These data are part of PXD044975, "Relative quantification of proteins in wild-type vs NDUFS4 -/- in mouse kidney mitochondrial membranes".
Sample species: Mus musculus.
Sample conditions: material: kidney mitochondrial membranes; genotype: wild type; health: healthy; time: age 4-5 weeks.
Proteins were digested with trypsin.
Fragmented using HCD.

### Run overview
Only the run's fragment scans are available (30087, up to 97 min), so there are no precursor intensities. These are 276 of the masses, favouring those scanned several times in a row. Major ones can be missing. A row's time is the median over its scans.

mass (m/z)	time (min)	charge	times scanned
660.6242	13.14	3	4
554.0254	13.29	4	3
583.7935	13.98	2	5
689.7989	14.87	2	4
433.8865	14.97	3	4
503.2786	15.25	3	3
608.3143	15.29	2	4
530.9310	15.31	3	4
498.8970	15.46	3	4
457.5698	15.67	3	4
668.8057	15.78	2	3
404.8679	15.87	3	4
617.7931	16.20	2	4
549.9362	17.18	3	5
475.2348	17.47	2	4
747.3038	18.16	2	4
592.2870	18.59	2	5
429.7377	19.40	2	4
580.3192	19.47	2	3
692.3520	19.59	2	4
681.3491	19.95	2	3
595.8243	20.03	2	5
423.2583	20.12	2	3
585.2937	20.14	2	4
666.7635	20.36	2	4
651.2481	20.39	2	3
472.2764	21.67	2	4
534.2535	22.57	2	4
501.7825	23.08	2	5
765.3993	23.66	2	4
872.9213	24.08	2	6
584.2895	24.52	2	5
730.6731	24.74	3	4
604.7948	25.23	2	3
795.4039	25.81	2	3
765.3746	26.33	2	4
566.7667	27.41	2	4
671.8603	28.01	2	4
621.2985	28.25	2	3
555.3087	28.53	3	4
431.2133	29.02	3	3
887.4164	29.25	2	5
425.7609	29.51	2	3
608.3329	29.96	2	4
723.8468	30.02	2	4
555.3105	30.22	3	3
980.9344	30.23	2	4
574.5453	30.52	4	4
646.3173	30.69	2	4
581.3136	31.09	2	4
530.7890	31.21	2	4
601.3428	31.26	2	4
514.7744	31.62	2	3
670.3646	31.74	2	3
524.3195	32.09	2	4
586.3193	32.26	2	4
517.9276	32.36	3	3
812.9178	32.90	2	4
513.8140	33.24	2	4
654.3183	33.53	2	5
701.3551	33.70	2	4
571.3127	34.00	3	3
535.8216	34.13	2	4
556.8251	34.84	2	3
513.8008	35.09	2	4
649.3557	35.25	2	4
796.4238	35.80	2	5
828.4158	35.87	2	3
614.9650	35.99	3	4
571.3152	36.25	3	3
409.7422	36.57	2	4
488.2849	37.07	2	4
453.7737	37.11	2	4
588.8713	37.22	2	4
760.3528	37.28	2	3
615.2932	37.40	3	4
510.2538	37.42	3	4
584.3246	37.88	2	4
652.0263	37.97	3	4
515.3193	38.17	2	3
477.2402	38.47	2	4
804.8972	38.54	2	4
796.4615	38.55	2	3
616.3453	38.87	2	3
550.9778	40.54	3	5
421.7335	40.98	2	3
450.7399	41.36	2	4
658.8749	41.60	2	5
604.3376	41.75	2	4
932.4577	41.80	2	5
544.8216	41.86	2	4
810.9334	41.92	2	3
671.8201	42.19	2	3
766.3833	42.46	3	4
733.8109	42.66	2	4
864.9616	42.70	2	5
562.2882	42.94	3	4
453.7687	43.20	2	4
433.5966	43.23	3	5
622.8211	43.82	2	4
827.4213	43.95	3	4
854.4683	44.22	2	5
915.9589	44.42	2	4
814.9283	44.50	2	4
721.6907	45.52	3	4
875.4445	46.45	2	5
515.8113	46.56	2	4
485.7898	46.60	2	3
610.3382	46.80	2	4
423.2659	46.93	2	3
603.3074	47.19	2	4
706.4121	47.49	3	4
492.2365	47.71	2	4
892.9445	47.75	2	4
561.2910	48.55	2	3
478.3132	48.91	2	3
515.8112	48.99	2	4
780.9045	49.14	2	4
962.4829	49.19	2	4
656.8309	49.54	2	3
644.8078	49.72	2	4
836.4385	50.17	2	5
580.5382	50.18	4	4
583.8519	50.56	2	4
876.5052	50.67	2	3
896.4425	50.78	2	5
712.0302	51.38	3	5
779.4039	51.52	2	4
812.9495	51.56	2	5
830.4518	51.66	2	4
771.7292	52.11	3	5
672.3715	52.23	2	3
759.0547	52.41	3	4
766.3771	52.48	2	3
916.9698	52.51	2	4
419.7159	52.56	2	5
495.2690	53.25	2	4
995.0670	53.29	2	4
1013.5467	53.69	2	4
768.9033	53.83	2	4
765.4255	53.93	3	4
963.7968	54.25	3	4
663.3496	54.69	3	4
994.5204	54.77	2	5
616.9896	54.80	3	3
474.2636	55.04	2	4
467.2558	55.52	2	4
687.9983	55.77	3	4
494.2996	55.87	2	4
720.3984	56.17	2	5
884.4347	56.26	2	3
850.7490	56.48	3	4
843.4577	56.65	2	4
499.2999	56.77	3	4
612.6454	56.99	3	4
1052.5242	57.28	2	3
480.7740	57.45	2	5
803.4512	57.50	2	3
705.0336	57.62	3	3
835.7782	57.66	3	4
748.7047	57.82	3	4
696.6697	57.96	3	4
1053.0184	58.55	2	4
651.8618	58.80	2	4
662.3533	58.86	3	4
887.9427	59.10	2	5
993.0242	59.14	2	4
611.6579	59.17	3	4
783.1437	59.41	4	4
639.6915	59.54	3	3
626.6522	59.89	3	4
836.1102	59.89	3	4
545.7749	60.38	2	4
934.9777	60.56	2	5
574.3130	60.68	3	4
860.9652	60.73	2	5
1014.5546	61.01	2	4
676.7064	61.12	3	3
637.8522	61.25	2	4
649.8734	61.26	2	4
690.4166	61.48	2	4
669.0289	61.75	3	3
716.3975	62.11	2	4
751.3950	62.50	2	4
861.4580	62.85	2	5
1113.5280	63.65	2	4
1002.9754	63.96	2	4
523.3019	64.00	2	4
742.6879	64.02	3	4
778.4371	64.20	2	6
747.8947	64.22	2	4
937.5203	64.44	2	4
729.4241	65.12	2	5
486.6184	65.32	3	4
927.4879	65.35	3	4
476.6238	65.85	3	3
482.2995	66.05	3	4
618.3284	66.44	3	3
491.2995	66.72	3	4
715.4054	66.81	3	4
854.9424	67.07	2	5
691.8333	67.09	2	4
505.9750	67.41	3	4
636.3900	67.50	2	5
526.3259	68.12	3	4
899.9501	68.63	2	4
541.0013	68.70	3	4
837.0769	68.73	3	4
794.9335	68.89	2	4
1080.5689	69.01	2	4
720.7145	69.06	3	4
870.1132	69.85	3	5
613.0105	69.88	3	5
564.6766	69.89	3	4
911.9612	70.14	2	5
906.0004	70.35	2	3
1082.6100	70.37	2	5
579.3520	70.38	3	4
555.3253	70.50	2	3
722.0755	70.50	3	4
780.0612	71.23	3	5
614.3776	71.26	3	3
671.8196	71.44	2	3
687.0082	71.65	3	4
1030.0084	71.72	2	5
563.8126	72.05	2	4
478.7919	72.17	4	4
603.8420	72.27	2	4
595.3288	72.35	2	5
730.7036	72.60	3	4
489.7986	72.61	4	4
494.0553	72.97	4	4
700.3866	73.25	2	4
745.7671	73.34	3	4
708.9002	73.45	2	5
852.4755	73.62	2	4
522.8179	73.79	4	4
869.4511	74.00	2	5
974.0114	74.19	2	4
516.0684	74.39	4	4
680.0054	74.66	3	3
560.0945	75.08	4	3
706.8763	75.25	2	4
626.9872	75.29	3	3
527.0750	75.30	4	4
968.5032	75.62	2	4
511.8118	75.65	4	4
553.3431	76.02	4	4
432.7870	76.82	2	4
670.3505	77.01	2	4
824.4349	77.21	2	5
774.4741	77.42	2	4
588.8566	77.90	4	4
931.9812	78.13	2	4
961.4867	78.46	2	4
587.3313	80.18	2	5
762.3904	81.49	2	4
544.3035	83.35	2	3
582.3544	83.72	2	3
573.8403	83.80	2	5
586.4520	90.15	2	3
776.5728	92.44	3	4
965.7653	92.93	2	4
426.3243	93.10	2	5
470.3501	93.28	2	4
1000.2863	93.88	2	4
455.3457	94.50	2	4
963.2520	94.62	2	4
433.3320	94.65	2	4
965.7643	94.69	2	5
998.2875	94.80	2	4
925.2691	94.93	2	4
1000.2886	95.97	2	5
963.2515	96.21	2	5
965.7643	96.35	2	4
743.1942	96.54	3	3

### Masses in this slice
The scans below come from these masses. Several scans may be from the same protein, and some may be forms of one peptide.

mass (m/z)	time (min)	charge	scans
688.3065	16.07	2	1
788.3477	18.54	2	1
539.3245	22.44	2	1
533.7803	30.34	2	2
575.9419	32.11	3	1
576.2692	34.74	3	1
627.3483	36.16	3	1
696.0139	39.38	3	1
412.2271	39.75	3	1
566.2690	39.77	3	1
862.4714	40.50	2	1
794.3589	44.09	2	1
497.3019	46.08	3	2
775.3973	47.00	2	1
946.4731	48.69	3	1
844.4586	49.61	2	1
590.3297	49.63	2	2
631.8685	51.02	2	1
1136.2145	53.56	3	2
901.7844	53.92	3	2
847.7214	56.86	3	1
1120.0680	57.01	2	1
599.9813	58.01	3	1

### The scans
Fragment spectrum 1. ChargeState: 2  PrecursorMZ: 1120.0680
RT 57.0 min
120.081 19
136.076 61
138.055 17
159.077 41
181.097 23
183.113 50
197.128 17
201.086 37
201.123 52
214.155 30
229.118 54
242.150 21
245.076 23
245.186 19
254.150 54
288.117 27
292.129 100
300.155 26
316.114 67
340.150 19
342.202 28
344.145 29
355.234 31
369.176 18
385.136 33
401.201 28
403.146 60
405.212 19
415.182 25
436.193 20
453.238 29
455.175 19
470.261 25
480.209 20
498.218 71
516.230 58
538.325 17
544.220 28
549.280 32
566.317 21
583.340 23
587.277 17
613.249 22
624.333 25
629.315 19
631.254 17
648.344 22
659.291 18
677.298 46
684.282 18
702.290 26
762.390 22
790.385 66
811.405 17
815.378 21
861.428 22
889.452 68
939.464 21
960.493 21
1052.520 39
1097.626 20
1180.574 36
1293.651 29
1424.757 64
Ranking:
- LSAEDLDAPGSPNSHIVYQLL 90%
From: Cadherin-16 (Cdh16, O88338)
Fragment ions:
mz,ion
245.19,y2
1424.76,y13
201.12,b2
401.20,b4
516.23,b5
629.32,b6
815.38,b8
355.23,y3-H2O
183.11,b2-H2O
254.15,b3-H2O
498.22,b5-H2O
288.12,int SAE
300.16,int LDA
316.11,int AED
344.15,int DLD
403.15,int SAED
405.21,int YQL
415.18,int DLDA
436.19,int PNSH
549.28,int PNSHI
648.34,int PNSHIV
136.08,imm. Y

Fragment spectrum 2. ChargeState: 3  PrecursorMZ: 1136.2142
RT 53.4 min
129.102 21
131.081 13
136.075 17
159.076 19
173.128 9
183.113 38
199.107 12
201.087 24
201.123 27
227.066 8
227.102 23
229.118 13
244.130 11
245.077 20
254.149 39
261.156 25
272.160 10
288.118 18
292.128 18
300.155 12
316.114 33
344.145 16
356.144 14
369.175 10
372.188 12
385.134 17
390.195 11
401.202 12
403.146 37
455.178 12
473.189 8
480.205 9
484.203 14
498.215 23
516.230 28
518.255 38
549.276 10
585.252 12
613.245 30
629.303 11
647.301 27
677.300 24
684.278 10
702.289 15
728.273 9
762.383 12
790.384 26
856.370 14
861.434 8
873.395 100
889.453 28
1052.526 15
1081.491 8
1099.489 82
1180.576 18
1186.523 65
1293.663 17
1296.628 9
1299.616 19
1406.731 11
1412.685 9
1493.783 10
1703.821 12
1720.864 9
Against scan 1, this peptide measures about 1167.50 Da heavier. Shared peaks include that scan's b2, b4 and b5. Shifted by that mass: scan 1's y2 to 1412.69 (y13 here).
Ranking:
- LSAEDLDAPGSPNSHIVYQLLSPEPEEGAENK 99%
From: Cadherin-16 (Cdh16, O88338)
Fragment ions:
mz,ion
261.16,y2
131.08,y2²⁺
390.20,y3
518.26,y5
647.30,y6
873.40,y8
1099.49,y10
1186.52,y11
1299.62,y12
1412.69,y13
1296.63,y24²⁺
201.12,b2
272.16,b3
401.20,b4
516.23,b5
1703.82,b17
129.10,y1-H2O
244.13,y2-NH3
372.19,y3-H2O
856.37,y8-NH3
585.25,y11-NH3²⁺
183.11,b2-H2O
254.15,b3-H2O
498.22,b5-H2O
173.13,a2
159.08,int SA
199.11,int PE-CO
201.09,int AE
227.07,int ED-H2O
227.10,int PE
229.12,int DL
245.08,int ED
288.12,int SAE
292.13,int YQ
300.16,int LDA
316.11,int AED
344.15,int DLD
356.14,int EPE
403.15,int SAED
473.19,int EDLD
484.20,int PEEGA
549.28,int PNSHI
613.25,int PEEGAE
136.08,imm. Y

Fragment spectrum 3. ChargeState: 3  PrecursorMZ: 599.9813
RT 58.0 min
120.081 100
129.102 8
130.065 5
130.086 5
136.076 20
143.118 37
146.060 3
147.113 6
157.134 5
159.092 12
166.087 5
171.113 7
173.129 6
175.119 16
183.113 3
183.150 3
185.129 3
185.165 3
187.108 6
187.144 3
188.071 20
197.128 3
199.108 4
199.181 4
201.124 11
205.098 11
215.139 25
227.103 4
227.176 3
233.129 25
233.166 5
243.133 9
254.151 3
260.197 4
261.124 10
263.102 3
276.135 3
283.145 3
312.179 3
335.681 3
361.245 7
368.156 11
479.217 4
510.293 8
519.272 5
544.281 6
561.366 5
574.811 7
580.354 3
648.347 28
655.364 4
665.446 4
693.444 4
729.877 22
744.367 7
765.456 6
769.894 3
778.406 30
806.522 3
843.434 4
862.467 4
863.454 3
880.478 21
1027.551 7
Ranking:
- LEPYFESFINNLRR 90%
From: Keratin, type II cytoskeletal 1 (KRT1, P04264, Homo sapiens) (or a close relative), a common contaminant
Fragment ions:
mz,ion
175.12,y1
510.29,y8²⁺
574.81,y9²⁺
648.35,y10²⁺
729.88,y11²⁺
778.41,y12²⁺
519.27,y12³⁺
243.13,b2
655.36,y5-NH3
769.89,y12-NH3²⁺
215.14,a2
199.11,int EP-CO
227.10,int EP
233.13,int PY-CO
261.12,int PY
120.08,imm. F
136.08,imm. Y

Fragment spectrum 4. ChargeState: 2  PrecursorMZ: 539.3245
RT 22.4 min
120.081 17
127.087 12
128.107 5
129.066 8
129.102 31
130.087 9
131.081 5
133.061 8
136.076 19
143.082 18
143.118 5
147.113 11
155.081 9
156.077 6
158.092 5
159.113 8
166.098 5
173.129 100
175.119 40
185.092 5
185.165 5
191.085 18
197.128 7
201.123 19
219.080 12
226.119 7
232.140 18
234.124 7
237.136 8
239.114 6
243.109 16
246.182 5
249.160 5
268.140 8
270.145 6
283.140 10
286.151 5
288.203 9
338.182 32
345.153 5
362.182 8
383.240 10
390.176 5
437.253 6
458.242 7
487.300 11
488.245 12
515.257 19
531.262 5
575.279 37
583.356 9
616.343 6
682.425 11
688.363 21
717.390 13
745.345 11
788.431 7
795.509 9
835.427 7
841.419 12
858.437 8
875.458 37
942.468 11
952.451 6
Ranking:
- GPQLVTVHVK 90%
From: Cadherin-16 (Cdh16, O88338)
Fragment ions:
mz,ion
147.11,y1
246.18,y2
383.24,y3
583.36,y5
682.43,y6
795.51,y7
155.08,b2
283.14,b3
129.10,y1-H2O
130.09,y1-NH3
127.09,a2

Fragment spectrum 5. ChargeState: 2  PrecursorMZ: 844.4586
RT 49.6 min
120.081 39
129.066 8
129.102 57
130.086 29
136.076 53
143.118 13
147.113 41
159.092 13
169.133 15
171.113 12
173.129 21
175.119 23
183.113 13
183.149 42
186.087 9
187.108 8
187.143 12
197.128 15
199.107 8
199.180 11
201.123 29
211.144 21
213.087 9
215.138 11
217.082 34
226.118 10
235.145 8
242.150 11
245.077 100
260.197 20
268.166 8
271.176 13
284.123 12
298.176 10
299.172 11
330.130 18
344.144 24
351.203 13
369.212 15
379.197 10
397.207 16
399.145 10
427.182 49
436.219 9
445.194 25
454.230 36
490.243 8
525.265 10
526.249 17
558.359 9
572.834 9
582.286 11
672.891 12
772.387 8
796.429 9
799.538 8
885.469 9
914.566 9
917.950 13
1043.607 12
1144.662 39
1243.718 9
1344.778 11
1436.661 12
Ranking:
- DEVTVTEDKINALIK 99%
From: Large ribosomal subunit protein P1 (Rplp1, P47955)
Fragment ions:
mz,ion
147.11,y1
260.20,y2
558.36,y5
799.54,y7
914.57,y8
1043.61,y9
1144.66,y10
572.83,y10²⁺
1243.72,y11
1344.78,y12
672.89,y12²⁺
245.08,b2
344.14,b3
445.19,b4
129.10,y1-H2O
130.09,y1-NH3
427.18,b4-H2O
526.25,b5-H2O
217.08,a2
299.17,int INA

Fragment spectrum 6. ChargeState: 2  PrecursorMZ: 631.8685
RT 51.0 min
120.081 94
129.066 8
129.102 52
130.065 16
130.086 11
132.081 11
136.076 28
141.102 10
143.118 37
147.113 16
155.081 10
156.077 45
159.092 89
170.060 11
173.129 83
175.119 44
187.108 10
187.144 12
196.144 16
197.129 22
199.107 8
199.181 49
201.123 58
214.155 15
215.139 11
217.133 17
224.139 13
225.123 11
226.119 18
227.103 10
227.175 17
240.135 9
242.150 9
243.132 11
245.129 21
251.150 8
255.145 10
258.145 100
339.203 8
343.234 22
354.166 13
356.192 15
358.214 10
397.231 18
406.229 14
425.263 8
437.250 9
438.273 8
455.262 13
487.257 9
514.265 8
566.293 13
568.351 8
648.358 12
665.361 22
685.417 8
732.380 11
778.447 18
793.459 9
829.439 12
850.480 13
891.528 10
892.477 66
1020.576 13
Ranking:
- ILWGPQLVTVH 95%
From: Cadherin-16 (Cdh16, O88338)
Fragment ions:
mz,ion
156.08,y1
255.15,y2
356.19,y3
455.26,y4
568.35,y5
793.46,y7
397.23,y7²⁺
850.48,y8
227.18,b2
437.25,y4-H2O
199.18,a2
339.20,int PQL
438.27,int PQLV
159.09,imm. W

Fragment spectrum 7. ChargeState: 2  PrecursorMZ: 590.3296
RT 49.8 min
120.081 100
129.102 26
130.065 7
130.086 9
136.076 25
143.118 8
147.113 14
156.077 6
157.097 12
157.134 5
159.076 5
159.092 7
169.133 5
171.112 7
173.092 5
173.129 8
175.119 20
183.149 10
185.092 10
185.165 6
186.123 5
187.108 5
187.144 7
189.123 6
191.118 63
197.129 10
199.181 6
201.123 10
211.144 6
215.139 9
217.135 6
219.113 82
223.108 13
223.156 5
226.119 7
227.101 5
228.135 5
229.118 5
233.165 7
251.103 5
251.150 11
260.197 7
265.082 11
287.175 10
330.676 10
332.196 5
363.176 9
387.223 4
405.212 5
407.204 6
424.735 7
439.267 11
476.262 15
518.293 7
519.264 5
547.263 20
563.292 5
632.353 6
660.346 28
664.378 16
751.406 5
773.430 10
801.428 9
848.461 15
Ranking:
- FALPSPQHILG 99%
From: NADH-cytochrome b5 reductase 3 (Cyb5r3, Q9DCN2)
Fragment ions:
mz,ion
189.12,y2
439.27,y4
664.38,y6
751.41,y7
848.46,y8
424.74,y8²⁺
219.11,b2
332.20,b3
171.11,y2-H2O
191.12,a2
363.18,int PQH
476.26,int PQHI
547.26,int PSPQH
660.35,int PSPQHI
120.08,imm. F

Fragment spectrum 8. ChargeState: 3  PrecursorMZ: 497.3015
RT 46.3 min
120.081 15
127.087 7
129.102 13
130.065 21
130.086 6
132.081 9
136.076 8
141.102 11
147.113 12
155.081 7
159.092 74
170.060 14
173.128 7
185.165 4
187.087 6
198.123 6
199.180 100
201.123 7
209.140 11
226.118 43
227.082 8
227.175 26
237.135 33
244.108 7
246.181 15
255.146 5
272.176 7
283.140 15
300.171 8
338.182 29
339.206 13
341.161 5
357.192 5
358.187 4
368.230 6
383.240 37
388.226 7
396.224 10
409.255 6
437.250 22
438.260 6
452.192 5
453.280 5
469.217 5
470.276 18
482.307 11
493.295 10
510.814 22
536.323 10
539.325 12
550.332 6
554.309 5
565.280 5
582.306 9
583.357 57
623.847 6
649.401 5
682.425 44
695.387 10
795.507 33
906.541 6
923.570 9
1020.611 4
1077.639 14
Relative to scan 6, this peptide measures about 227.16 Da heavier. Shared peaks include scan 6's b2. Moved by the same mass: scan 6's y1 to 383.24 (y3 here), y2 to 482.31 (y4 here), y3 to 583.36 (y5 here), y4 to 682.43 (y6 here), y5 to 795.51 (y7 here).
Ranking:
- ILWGPQLVTVHVK 99%
From: Cadherin-16 (Cdh16, O88338)
Fragment ions:
mz,ion
147.11,y1
246.18,y2
383.24,y3
482.31,y4
583.36,y5
682.43,y6
795.51,y7
923.57,y8
1020.61,y9
510.81,y9²⁺
1077.64,y10
539.33,y10²⁺
227.18,b2
470.28,b4
695.39,b6
129.10,y1-H2O
130.09,y1-NH3
906.54,y8-NH3
453.28,y8-H2O²⁺
623.85,y11-NH3²⁺
199.18,a2
127.09,int GP-CO
155.08,int GP
173.13,int VT-CO
198.12,int PQ-CO
201.12,int VT
209.14,int VH-CO
226.12,int PQ
237.14,int VH
244.11,int WG
272.18,int LW-CO
283.14,int GPQ
300.17,int LW
338.18,int TVH
339.21,int PQL
341.16,int WGP
357.19,int LWG
396.22,int GPQL
437.25,int VTVH
469.22,int WGPQ
159.09,imm. W

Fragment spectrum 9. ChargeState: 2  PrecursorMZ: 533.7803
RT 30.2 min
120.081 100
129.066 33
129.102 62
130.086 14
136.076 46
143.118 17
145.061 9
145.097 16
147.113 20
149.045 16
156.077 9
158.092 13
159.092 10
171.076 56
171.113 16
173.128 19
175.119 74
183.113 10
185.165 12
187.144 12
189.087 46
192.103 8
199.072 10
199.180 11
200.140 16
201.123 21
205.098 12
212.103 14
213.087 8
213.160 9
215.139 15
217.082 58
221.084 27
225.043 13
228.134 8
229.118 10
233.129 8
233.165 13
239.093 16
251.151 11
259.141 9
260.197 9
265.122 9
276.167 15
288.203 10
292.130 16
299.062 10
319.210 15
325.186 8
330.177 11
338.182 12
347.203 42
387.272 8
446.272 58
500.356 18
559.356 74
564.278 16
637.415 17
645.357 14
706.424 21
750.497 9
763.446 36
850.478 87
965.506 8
Ranking:
- TDSGFLVATR 99%
From: Cadherin-16 (Cdh16, O88338)
Fragment ions:
mz,ion
175.12,y1
276.17,y2
347.20,y3
446.27,y4
559.36,y5
706.42,y6
763.45,y7
850.48,y8
965.51,y9
217.08,b2
158.09,y1-NH3
259.14,y2-NH3
330.18,y3-NH3
199.07,b2-H2O
189.09,a2
143.12,int VA-CO
145.06,int SG
171.11,int VA
185.17,int LV-CO
205.10,int GF
213.16,int LV
292.13,int SGF
120.08,imm. F

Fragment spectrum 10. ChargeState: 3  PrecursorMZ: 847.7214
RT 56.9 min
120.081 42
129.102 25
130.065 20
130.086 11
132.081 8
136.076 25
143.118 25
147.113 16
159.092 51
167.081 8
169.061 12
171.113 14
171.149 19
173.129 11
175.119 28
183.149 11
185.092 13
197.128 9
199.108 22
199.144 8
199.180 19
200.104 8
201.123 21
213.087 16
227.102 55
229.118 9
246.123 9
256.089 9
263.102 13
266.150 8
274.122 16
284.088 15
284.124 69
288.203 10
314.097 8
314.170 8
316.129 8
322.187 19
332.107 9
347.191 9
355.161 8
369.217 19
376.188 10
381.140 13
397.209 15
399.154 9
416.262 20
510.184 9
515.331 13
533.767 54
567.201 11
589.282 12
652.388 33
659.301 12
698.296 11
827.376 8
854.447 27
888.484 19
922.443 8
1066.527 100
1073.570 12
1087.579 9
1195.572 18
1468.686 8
Ranking:
- EGDPEGIFDLSWEPDSDHVQLR 99%
From: Cadherin-16 (Cdh16, O88338)
Fragment ions:
mz,ion
175.12,y1
288.20,y2
416.26,y3
515.33,y4
652.39,y5
854.45,y7
1066.53,y9
533.77,y9²⁺
1195.57,y10
1468.69,y12
922.44,y15²⁺
399.15,b4
698.30,b7
589.28,y10-H2O²⁺
169.06,b2-H2O
284.09,b3-H2O
381.14,b4-H2O
510.18,b5-H2O
567.20,b6-H2O
143.12,int GI-CO
171.11,int GI
173.13,int LS-CO
185.09,int DP-CO
199.11,int PE-CO
201.12,int LS
213.09,int DP
227.10,int PE
229.12,int DL
263.10,int FD
284.12,int PEG
316.13,int WE
376.19,int IFD
397.21,int PEGI
659.30,int PEGIFD
120.08,imm. F
159.09,imm. W

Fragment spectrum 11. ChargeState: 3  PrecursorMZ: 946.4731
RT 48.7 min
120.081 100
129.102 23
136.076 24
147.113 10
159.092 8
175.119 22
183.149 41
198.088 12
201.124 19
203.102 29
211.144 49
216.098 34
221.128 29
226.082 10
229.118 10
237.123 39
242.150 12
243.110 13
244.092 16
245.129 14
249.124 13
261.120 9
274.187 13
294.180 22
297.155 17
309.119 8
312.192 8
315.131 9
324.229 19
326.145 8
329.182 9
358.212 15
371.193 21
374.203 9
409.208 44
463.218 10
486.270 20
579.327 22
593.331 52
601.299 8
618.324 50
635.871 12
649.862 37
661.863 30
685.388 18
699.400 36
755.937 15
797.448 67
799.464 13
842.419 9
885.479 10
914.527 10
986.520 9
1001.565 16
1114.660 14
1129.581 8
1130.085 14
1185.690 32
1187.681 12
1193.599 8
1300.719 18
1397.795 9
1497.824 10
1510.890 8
Ranking:
- LPLPLGRDEGHIVLSGDSNTADQNTFA 90%
From: Cadherin-16 (Cdh16, O88338)
Fragment ions:
mz,ion
237.12,y2
211.14,b2
324.23,b3
593.33,b11²⁺
649.86,b12²⁺
1397.80,b13
699.40,b13²⁺
1510.89,b14
755.94,b14²⁺
799.46,b15²⁺
885.48,b17²⁺
1129.58,b22²⁺
1193.60,b23²⁺
183.15,a2
315.13,int ADQ
120.08,imm. F
1130.09,b22²⁺ iso1

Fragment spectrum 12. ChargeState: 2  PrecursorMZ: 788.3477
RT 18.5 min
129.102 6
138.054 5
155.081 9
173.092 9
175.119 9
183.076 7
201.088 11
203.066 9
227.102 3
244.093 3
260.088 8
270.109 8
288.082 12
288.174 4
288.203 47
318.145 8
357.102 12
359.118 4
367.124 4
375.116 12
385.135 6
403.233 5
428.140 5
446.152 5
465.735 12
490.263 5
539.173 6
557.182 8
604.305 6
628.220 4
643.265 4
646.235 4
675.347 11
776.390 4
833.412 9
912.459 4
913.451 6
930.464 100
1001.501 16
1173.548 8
Ranking:
- EASDGDAPGTANSDLR 99%
From: Cadherin-16 (Cdh16, O88338)
Fragment ions:
mz,ion
175.12,y1
288.20,y2
403.23,y3
490.26,y4
604.31,y5
675.35,y6
776.39,y7
833.41,y8
930.46,y9
465.74,y9²⁺
1001.50,y10
1173.55,y12
201.09,b2
646.24,b7
912.46,y9-H2O
183.08,b2-H2O
270.11,b3-H2O
385.14,b4-H2O
557.18,b6-H2O
628.22,b7-H2O
173.09,a2
155.08,int PG
203.07,int SD
244.09,int GDA
260.09,int SDG
288.08,int DGD
359.12,int DGDA
375.12,int SDGD

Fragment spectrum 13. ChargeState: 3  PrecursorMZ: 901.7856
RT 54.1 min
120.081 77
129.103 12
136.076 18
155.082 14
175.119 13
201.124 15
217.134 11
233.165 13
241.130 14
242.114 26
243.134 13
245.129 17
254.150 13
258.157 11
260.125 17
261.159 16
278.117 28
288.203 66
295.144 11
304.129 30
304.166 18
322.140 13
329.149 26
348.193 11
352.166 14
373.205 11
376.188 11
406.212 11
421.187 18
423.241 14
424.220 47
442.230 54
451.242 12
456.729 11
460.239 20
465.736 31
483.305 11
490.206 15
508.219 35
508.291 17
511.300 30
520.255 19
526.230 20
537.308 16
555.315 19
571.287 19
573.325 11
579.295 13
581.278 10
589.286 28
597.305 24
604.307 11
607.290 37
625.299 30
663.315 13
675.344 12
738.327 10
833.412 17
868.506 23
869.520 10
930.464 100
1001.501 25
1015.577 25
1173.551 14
Relative to scan 12, this peptide measures about 1127.65 Da heavier. The peaks in common include scan 12's y2, y5, y6, y8, y9, y9²⁺, y10 and y12.
Ranking:
- TRPGVPFLFLEASDGDAPGTANSDLR 90%
From: Cadherin-16 (Cdh16, O88338)
Fragment ions:
mz,ion
175.12,y1
288.20,y2
604.31,y5
675.34,y6
833.41,y8
930.46,y9
465.74,y9²⁺
1001.50,y10
1173.55,y12
258.16,b2
511.30,b5
868.51,b8
1015.58,b9
508.29,b9²⁺
456.73,y9-H2O²⁺
241.13,b2-NH3
483.31,a5
254.15,int PGV
120.08,imm. F

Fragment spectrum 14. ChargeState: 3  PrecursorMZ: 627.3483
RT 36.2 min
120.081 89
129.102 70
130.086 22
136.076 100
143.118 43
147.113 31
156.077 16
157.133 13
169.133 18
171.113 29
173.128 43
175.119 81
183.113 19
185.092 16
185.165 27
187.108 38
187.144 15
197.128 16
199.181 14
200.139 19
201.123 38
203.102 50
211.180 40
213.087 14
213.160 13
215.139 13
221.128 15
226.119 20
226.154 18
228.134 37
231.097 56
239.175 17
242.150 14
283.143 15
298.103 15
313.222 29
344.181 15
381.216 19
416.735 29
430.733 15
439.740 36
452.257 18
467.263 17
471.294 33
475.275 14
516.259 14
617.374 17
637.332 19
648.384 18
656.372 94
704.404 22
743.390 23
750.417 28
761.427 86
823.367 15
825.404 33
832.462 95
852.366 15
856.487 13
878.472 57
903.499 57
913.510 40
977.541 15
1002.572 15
Ranking:
- TEVGHLIQVAAGSSNLKR 99%
From: Aldehyde dehydrogenase, mitochondrial (Aldh2, P47738)
Fragment ions:
mz,ion
175.12,y1
617.37,y5
704.40,y6
761.43,y7
381.22,y7²⁺
832.46,y8
416.74,y8²⁺
903.50,y9
452.26,y9²⁺
1002.57,y10
231.10,b2
637.33,b6
750.42,b7
878.47,b8
439.74,b8²⁺
977.54,b9
200.14,y3-NH3²⁺
213.09,b2-H2O
430.73,b8-H2O²⁺
203.10,a2
242.15,int VAA

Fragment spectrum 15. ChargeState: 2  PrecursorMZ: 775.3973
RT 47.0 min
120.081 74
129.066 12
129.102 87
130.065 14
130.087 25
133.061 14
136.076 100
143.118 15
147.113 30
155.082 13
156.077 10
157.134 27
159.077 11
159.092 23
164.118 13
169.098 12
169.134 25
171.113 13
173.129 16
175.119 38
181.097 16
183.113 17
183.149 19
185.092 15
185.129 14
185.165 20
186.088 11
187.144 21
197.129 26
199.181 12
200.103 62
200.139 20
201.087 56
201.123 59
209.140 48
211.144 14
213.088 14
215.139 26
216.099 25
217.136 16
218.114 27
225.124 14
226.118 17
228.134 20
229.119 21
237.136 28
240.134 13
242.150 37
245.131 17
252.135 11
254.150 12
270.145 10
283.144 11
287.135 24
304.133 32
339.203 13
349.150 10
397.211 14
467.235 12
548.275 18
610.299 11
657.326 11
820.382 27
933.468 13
Ranking:
- DLDKANYLSQALQA 75%
- something unlisted 25%
From: Aldehyde dehydrogenase, mitochondrial (Aldh2, P47738), if the peptide is right
Fragment ions:
mz,ion
218.11,y2
229.12,b2
657.33,b6
820.38,b7
933.47,b8
467.24,b8²⁺
610.30,b11²⁺
200.10,y2-H2O
201.09,y2-NH3
201.12,a2
287.14,int SQA
349.15,int ANY
136.08,imm. Y

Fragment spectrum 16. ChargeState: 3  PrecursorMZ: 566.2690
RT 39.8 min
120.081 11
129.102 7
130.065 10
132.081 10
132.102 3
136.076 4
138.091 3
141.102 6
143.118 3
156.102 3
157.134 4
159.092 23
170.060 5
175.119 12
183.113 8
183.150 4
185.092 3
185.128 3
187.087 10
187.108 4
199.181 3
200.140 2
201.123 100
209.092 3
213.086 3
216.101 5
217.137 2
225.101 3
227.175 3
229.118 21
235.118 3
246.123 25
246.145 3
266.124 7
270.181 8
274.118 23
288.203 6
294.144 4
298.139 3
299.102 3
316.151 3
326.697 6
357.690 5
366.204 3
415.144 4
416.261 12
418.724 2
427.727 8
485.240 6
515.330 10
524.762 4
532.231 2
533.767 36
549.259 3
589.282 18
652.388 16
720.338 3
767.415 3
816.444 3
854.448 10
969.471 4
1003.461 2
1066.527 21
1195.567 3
Compared with scan 10, the neutral mass is about 844.36 Da lighter. The peaks in common include that scan's y2, y3, y4, y5, y7, y9, y9²⁺ and y10.
Ranking:
- DLSWEPDSDHVQLR 99%
From: Cadherin-16 (Cdh16, O88338)
Fragment ions:
mz,ion
175.12,y1
288.20,y2
416.26,y3
515.33,y4
652.39,y5
326.70,y5²⁺
767.42,y6
854.45,y7
427.73,y7²⁺
969.47,y8
485.24,y8²⁺
1066.53,y9
533.77,y9²⁺
1195.57,y10
229.12,b2
316.15,b3
418.72,y7-H2O²⁺
524.76,y9-H2O²⁺
589.28,y10-H2O²⁺
298.14,b3-H2O
201.12,a2
185.09,int PD-CO
213.09,int PD
246.12,int SW-CO
274.12,int SW
415.14,int PDSD
159.09,imm. W

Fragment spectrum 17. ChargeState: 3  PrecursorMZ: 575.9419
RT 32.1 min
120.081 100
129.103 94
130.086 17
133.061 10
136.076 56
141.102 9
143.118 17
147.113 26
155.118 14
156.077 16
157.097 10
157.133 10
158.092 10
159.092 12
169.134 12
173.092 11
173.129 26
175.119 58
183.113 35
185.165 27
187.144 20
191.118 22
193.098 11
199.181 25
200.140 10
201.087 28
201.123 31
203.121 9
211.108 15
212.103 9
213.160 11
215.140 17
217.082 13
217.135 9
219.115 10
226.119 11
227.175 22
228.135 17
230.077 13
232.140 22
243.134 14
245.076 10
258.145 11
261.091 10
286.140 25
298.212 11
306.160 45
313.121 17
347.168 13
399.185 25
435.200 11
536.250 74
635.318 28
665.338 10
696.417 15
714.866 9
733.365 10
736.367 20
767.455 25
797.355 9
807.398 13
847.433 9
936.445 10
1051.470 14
Ranking:
- LNDGFKDEATVTEMR 99%
From: Solute carrier family 12 member 3 (Slc12a3, P59158)
Fragment ions:
mz,ion
175.12,y1
306.16,y2
435.20,y3
536.25,y4
635.32,y5
736.37,y6
807.40,y7
936.45,y8
1051.47,y9
228.14,b2
158.09,y1-NH3
211.11,b2-NH3
200.14,a2
120.08,imm. F

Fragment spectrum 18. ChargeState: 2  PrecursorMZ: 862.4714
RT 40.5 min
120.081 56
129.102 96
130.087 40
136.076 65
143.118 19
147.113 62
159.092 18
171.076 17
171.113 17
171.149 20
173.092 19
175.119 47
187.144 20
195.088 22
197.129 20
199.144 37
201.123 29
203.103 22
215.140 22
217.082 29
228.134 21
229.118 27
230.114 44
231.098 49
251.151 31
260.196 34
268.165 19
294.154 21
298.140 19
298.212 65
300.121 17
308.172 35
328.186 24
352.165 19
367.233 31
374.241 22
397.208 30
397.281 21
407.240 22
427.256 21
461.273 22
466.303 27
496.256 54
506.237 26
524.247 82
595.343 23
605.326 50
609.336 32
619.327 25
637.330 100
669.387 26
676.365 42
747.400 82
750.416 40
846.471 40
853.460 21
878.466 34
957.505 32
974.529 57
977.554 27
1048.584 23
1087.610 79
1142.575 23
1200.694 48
Relative to scan 14, this peptide measures about 156.09 Da lighter. Shared peaks include scan 14's b2, b6, b7 and b8. Shifted by that mass: that scan's y5 to 461.27 (y4 here), y7 to 605.33 (y6 here), y8 to 676.37 (y7 here), y9 to 747.40 (y8 here), y10 to 846.47 (y9 here).
Ranking:
- TEVGHLIQVAAGSSNLK 99%
From: Aldehyde dehydrogenase, mitochondrial (Aldh2, P47738)
Fragment ions:
mz,ion
147.11,y1
260.20,y2
374.24,y3
461.27,y4
605.33,y6
676.37,y7
747.40,y8
846.47,y9
974.53,y10
1087.61,y11
1200.69,y12
669.39,y13²⁺
231.10,b2
524.25,b5
637.33,b6
750.42,b7
878.47,b8
1048.58,b10
129.10,y1-H2O
130.09,y1-NH3
957.51,y10-NH3
506.24,b5-H2O
619.33,b6-H2O
203.10,a2
496.26,a5
609.34,a6
853.46,p-H2O²⁺
143.12,int VA-CO
171.11,int VA
195.09,int GH
201.12,int EV-CO
228.13,int QV
229.12,int EV
251.15,int HL
294.15,int VGH
308.17,int GHL
407.24,int VGHL

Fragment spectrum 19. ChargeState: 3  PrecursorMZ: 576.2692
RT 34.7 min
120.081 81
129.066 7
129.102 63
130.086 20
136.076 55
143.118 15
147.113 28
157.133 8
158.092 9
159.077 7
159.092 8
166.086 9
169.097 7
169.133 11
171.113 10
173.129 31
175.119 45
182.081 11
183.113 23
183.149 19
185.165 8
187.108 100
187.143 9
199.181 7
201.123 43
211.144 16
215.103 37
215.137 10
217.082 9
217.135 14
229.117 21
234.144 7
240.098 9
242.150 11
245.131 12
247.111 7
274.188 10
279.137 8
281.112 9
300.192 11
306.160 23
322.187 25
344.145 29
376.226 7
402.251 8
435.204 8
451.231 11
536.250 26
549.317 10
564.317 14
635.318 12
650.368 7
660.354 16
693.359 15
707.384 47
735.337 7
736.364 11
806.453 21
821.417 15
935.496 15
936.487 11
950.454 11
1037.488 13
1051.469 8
Against scan 17, this peptide measures about 0.98 Da heavier. Shared peaks include that scan's y1, y2, y3, y4, y5, y6 and y9. Shifted by that mass: scan 17's b2 to 229.12.
Ranking:
- LN(deam)DGFKDEATVTEMR 98%
From: Solute carrier family 12 member 3 (Slc12a3, P59158)
Fragment ions:
mz,ion
175.12,y1
306.16,y2
435.20,y3
536.25,y4
635.32,y5
736.36,y6
1051.47,y9
229.12,b2
344.15,b3
158.09,y1-NH3
201.12,a2
120.08,imm. F

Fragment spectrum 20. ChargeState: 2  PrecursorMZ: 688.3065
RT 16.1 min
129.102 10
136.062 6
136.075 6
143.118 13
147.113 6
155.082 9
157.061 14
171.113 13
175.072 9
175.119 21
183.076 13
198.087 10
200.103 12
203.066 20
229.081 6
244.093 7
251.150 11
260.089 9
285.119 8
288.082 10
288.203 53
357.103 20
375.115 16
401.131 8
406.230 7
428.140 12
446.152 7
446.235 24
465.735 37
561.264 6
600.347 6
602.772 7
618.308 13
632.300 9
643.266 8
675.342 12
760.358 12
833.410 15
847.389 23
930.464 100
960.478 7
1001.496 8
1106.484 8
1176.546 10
Relative to scan 12, the neutral mass is about 200.08 Da lighter. Shared peaks include that scan's y1, y2, y6, y8, y9, y9²⁺ and y10. Shifted by that mass: that scan's b7 to 446.15 (b5 here).
Ranking:
- SDGDAPGTANSDLR 99%
From: Cadherin-16 (Cdh16, O88338)
Fragment ions:
mz,ion
175.12,y1
288.20,y2
675.34,y6
833.41,y8
930.46,y9
465.74,y9²⁺
1001.50,y10
203.07,b2
260.09,b3
375.12,b4
446.15,b5
357.10,b4-H2O
428.14,b5-H2O
175.07,a2
155.08,int PG
244.09,int GDA
288.08,int DGD

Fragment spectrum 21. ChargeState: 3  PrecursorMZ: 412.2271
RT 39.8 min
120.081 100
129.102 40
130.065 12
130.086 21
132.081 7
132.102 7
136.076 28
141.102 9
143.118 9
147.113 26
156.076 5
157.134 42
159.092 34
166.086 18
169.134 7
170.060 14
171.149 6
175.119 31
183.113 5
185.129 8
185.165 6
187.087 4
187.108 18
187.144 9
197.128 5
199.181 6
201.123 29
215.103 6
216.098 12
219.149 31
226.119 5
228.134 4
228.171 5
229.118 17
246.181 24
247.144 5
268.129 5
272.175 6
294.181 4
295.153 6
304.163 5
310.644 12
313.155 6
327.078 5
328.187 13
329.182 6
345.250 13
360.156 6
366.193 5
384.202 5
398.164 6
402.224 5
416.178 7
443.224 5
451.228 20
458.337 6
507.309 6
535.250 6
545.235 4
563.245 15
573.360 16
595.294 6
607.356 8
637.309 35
Ranking:
- DDKGFVDLVVK 99%
From: NADH-cytochrome b5 reductase 3 (Cyb5r3, Q9DCN2)
Fragment ions:
mz,ion
147.11,y1
246.18,y2
345.25,y3
458.34,y4
573.36,y5
416.18,b4
563.25,b5
129.10,y1-H2O
130.09,y1-NH3
228.17,y2-H2O
398.16,b4-H2O
545.24,b5-H2O
535.25,a5
304.16,int GFV
328.19,int VDL
120.08,imm. F

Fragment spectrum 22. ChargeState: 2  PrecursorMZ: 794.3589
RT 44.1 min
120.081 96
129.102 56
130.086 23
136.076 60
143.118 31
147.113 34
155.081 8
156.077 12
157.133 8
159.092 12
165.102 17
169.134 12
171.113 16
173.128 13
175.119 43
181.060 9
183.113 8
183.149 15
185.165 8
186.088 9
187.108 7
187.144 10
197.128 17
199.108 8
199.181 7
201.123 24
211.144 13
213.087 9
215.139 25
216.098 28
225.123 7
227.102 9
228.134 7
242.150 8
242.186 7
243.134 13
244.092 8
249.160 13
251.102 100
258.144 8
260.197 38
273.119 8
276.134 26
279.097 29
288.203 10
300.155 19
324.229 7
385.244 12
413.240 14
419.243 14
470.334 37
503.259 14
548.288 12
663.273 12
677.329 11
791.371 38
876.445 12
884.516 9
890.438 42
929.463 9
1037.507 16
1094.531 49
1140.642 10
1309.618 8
Ranking:
- DYSQGFVNEEMIR 99%
From: NADH-cytochrome b5 reductase 3 (Cyb5r3, Q9DCN2)
Fragment ions:
mz,ion
175.12,y1
288.20,y2
419.24,y3
548.29,y4
677.33,y5
791.37,y6
890.44,y7
1037.51,y8
1094.53,y9
1309.62,y11
279.10,b2
251.10,a2
186.09,int QG
216.10,int SQ
244.09,int NE
273.12,int SQG
120.08,imm. F
136.08,imm. Y

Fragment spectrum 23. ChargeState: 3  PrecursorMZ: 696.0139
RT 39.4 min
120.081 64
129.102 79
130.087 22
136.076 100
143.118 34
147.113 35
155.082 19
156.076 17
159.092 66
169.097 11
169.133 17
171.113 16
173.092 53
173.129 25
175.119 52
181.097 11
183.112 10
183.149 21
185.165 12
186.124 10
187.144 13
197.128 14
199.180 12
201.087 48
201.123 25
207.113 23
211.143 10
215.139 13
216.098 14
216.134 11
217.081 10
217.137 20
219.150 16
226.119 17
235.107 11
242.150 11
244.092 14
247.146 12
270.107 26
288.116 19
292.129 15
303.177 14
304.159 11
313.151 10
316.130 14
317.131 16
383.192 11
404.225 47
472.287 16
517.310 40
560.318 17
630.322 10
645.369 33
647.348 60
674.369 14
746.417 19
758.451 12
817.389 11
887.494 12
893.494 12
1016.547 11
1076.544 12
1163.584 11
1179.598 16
Ranking:
- AESLYQSKYEELQITAGR 90%
From: Keratin, type II cytoskeletal 1 (KRT1, P04264, Homo sapiens) (or a close relative), a common contaminant
Fragment ions:
mz,ion
175.12,y1
303.18,y3
404.23,y4
517.31,y5
645.37,y6
758.45,y7
887.49,y8
1179.60,y10
201.09,b2
288.12,b3
270.11,b3-H2O
383.19,b4-H2O
173.09,a2
136.08,imm. Y

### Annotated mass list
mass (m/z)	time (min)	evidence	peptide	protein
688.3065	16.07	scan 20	SDGDAPGTANSDLR	Cdh16
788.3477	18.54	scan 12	EASDGDAPGTANSDLR	Cdh16
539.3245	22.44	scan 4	GPQLVTVHVK	Cdh16
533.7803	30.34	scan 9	TDSGFLVATR	Cdh16
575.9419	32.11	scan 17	LNDGFKDEATVTEMR	Slc12a3
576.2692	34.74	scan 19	LN(deam)DGFKDEATVTEMR	Slc12a3
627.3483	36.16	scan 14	TEVGHLIQVAAGSSNLKR	Aldh2
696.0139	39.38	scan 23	AESLYQSKYEELQITAGR	KRT1 of Homo sapiens (or a close relative), a contaminant
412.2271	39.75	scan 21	DDKGFVDLVVK	Cyb5r3
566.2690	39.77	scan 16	DLSWEPDSDHVQLR	Cdh16
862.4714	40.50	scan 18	TEVGHLIQVAAGSSNLK	Aldh2
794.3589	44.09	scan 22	DYSQGFVNEEMIR	Cyb5r3
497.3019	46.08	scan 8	ILWGPQLVTVHVK	Cdh16
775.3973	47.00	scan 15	DLDKANYLSQALQA (uncertain)	Aldh2, if the peptide is right
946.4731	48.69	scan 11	LPLPLGRDEGHIVLSGDSNTADQNTFA	Cdh16
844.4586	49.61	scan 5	DEVTVTEDKINALIK	Rplp1
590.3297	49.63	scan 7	FALPSPQHILG	Cyb5r3
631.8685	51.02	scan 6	ILWGPQLVTVH	Cdh16
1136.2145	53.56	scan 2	LSAEDLDAPGSPNSHIVYQLLSPEPEEGAENK	Cdh16
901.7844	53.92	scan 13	TRPGVPFLFLEASDGDAPGTANSDLR	Cdh16
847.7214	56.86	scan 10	EGDPEGIFDLSWEPDSDHVQLR	Cdh16
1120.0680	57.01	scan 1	LSAEDLDAPGSPNSHIVYQLL	Cdh16
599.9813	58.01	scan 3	LEPYFESFINNLRR	KRT1 of Homo sapiens (or a close relative), a contaminant

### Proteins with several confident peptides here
- Scans 1, 2, 4, 6, 8, 9, 10, 11, 12, 13, 16 and 20: 12 peptides of Cadherin-16 (Cdh16, O88338). These scans cover residues 46-72, 75-84, 107-119, 141-166, 360-391 and 494-515 of its 830 residues.
- Scans 3 and 23: 2 peptides of Keratin, type II cytoskeletal 1 (KRT1, P04264, Homo sapiens), a common contaminant. These scans cover residues 227-240 and 369-386 of its 644 residues.
- Scans 7, 21 and 22: 3 peptides of NADH-cytochrome b5 reductase 3 (Cyb5r3, Q9DCN2). These scans cover residues 62-72, 101-111 and 247-259 of its 301 residues.
- Scans 14 and 18: 2 peptides of Aldehyde dehydrogenase, mitochondrial (Aldh2, P47738). These scans cover residues 266-283 of its 519 residues. Scan 15 may belong here too.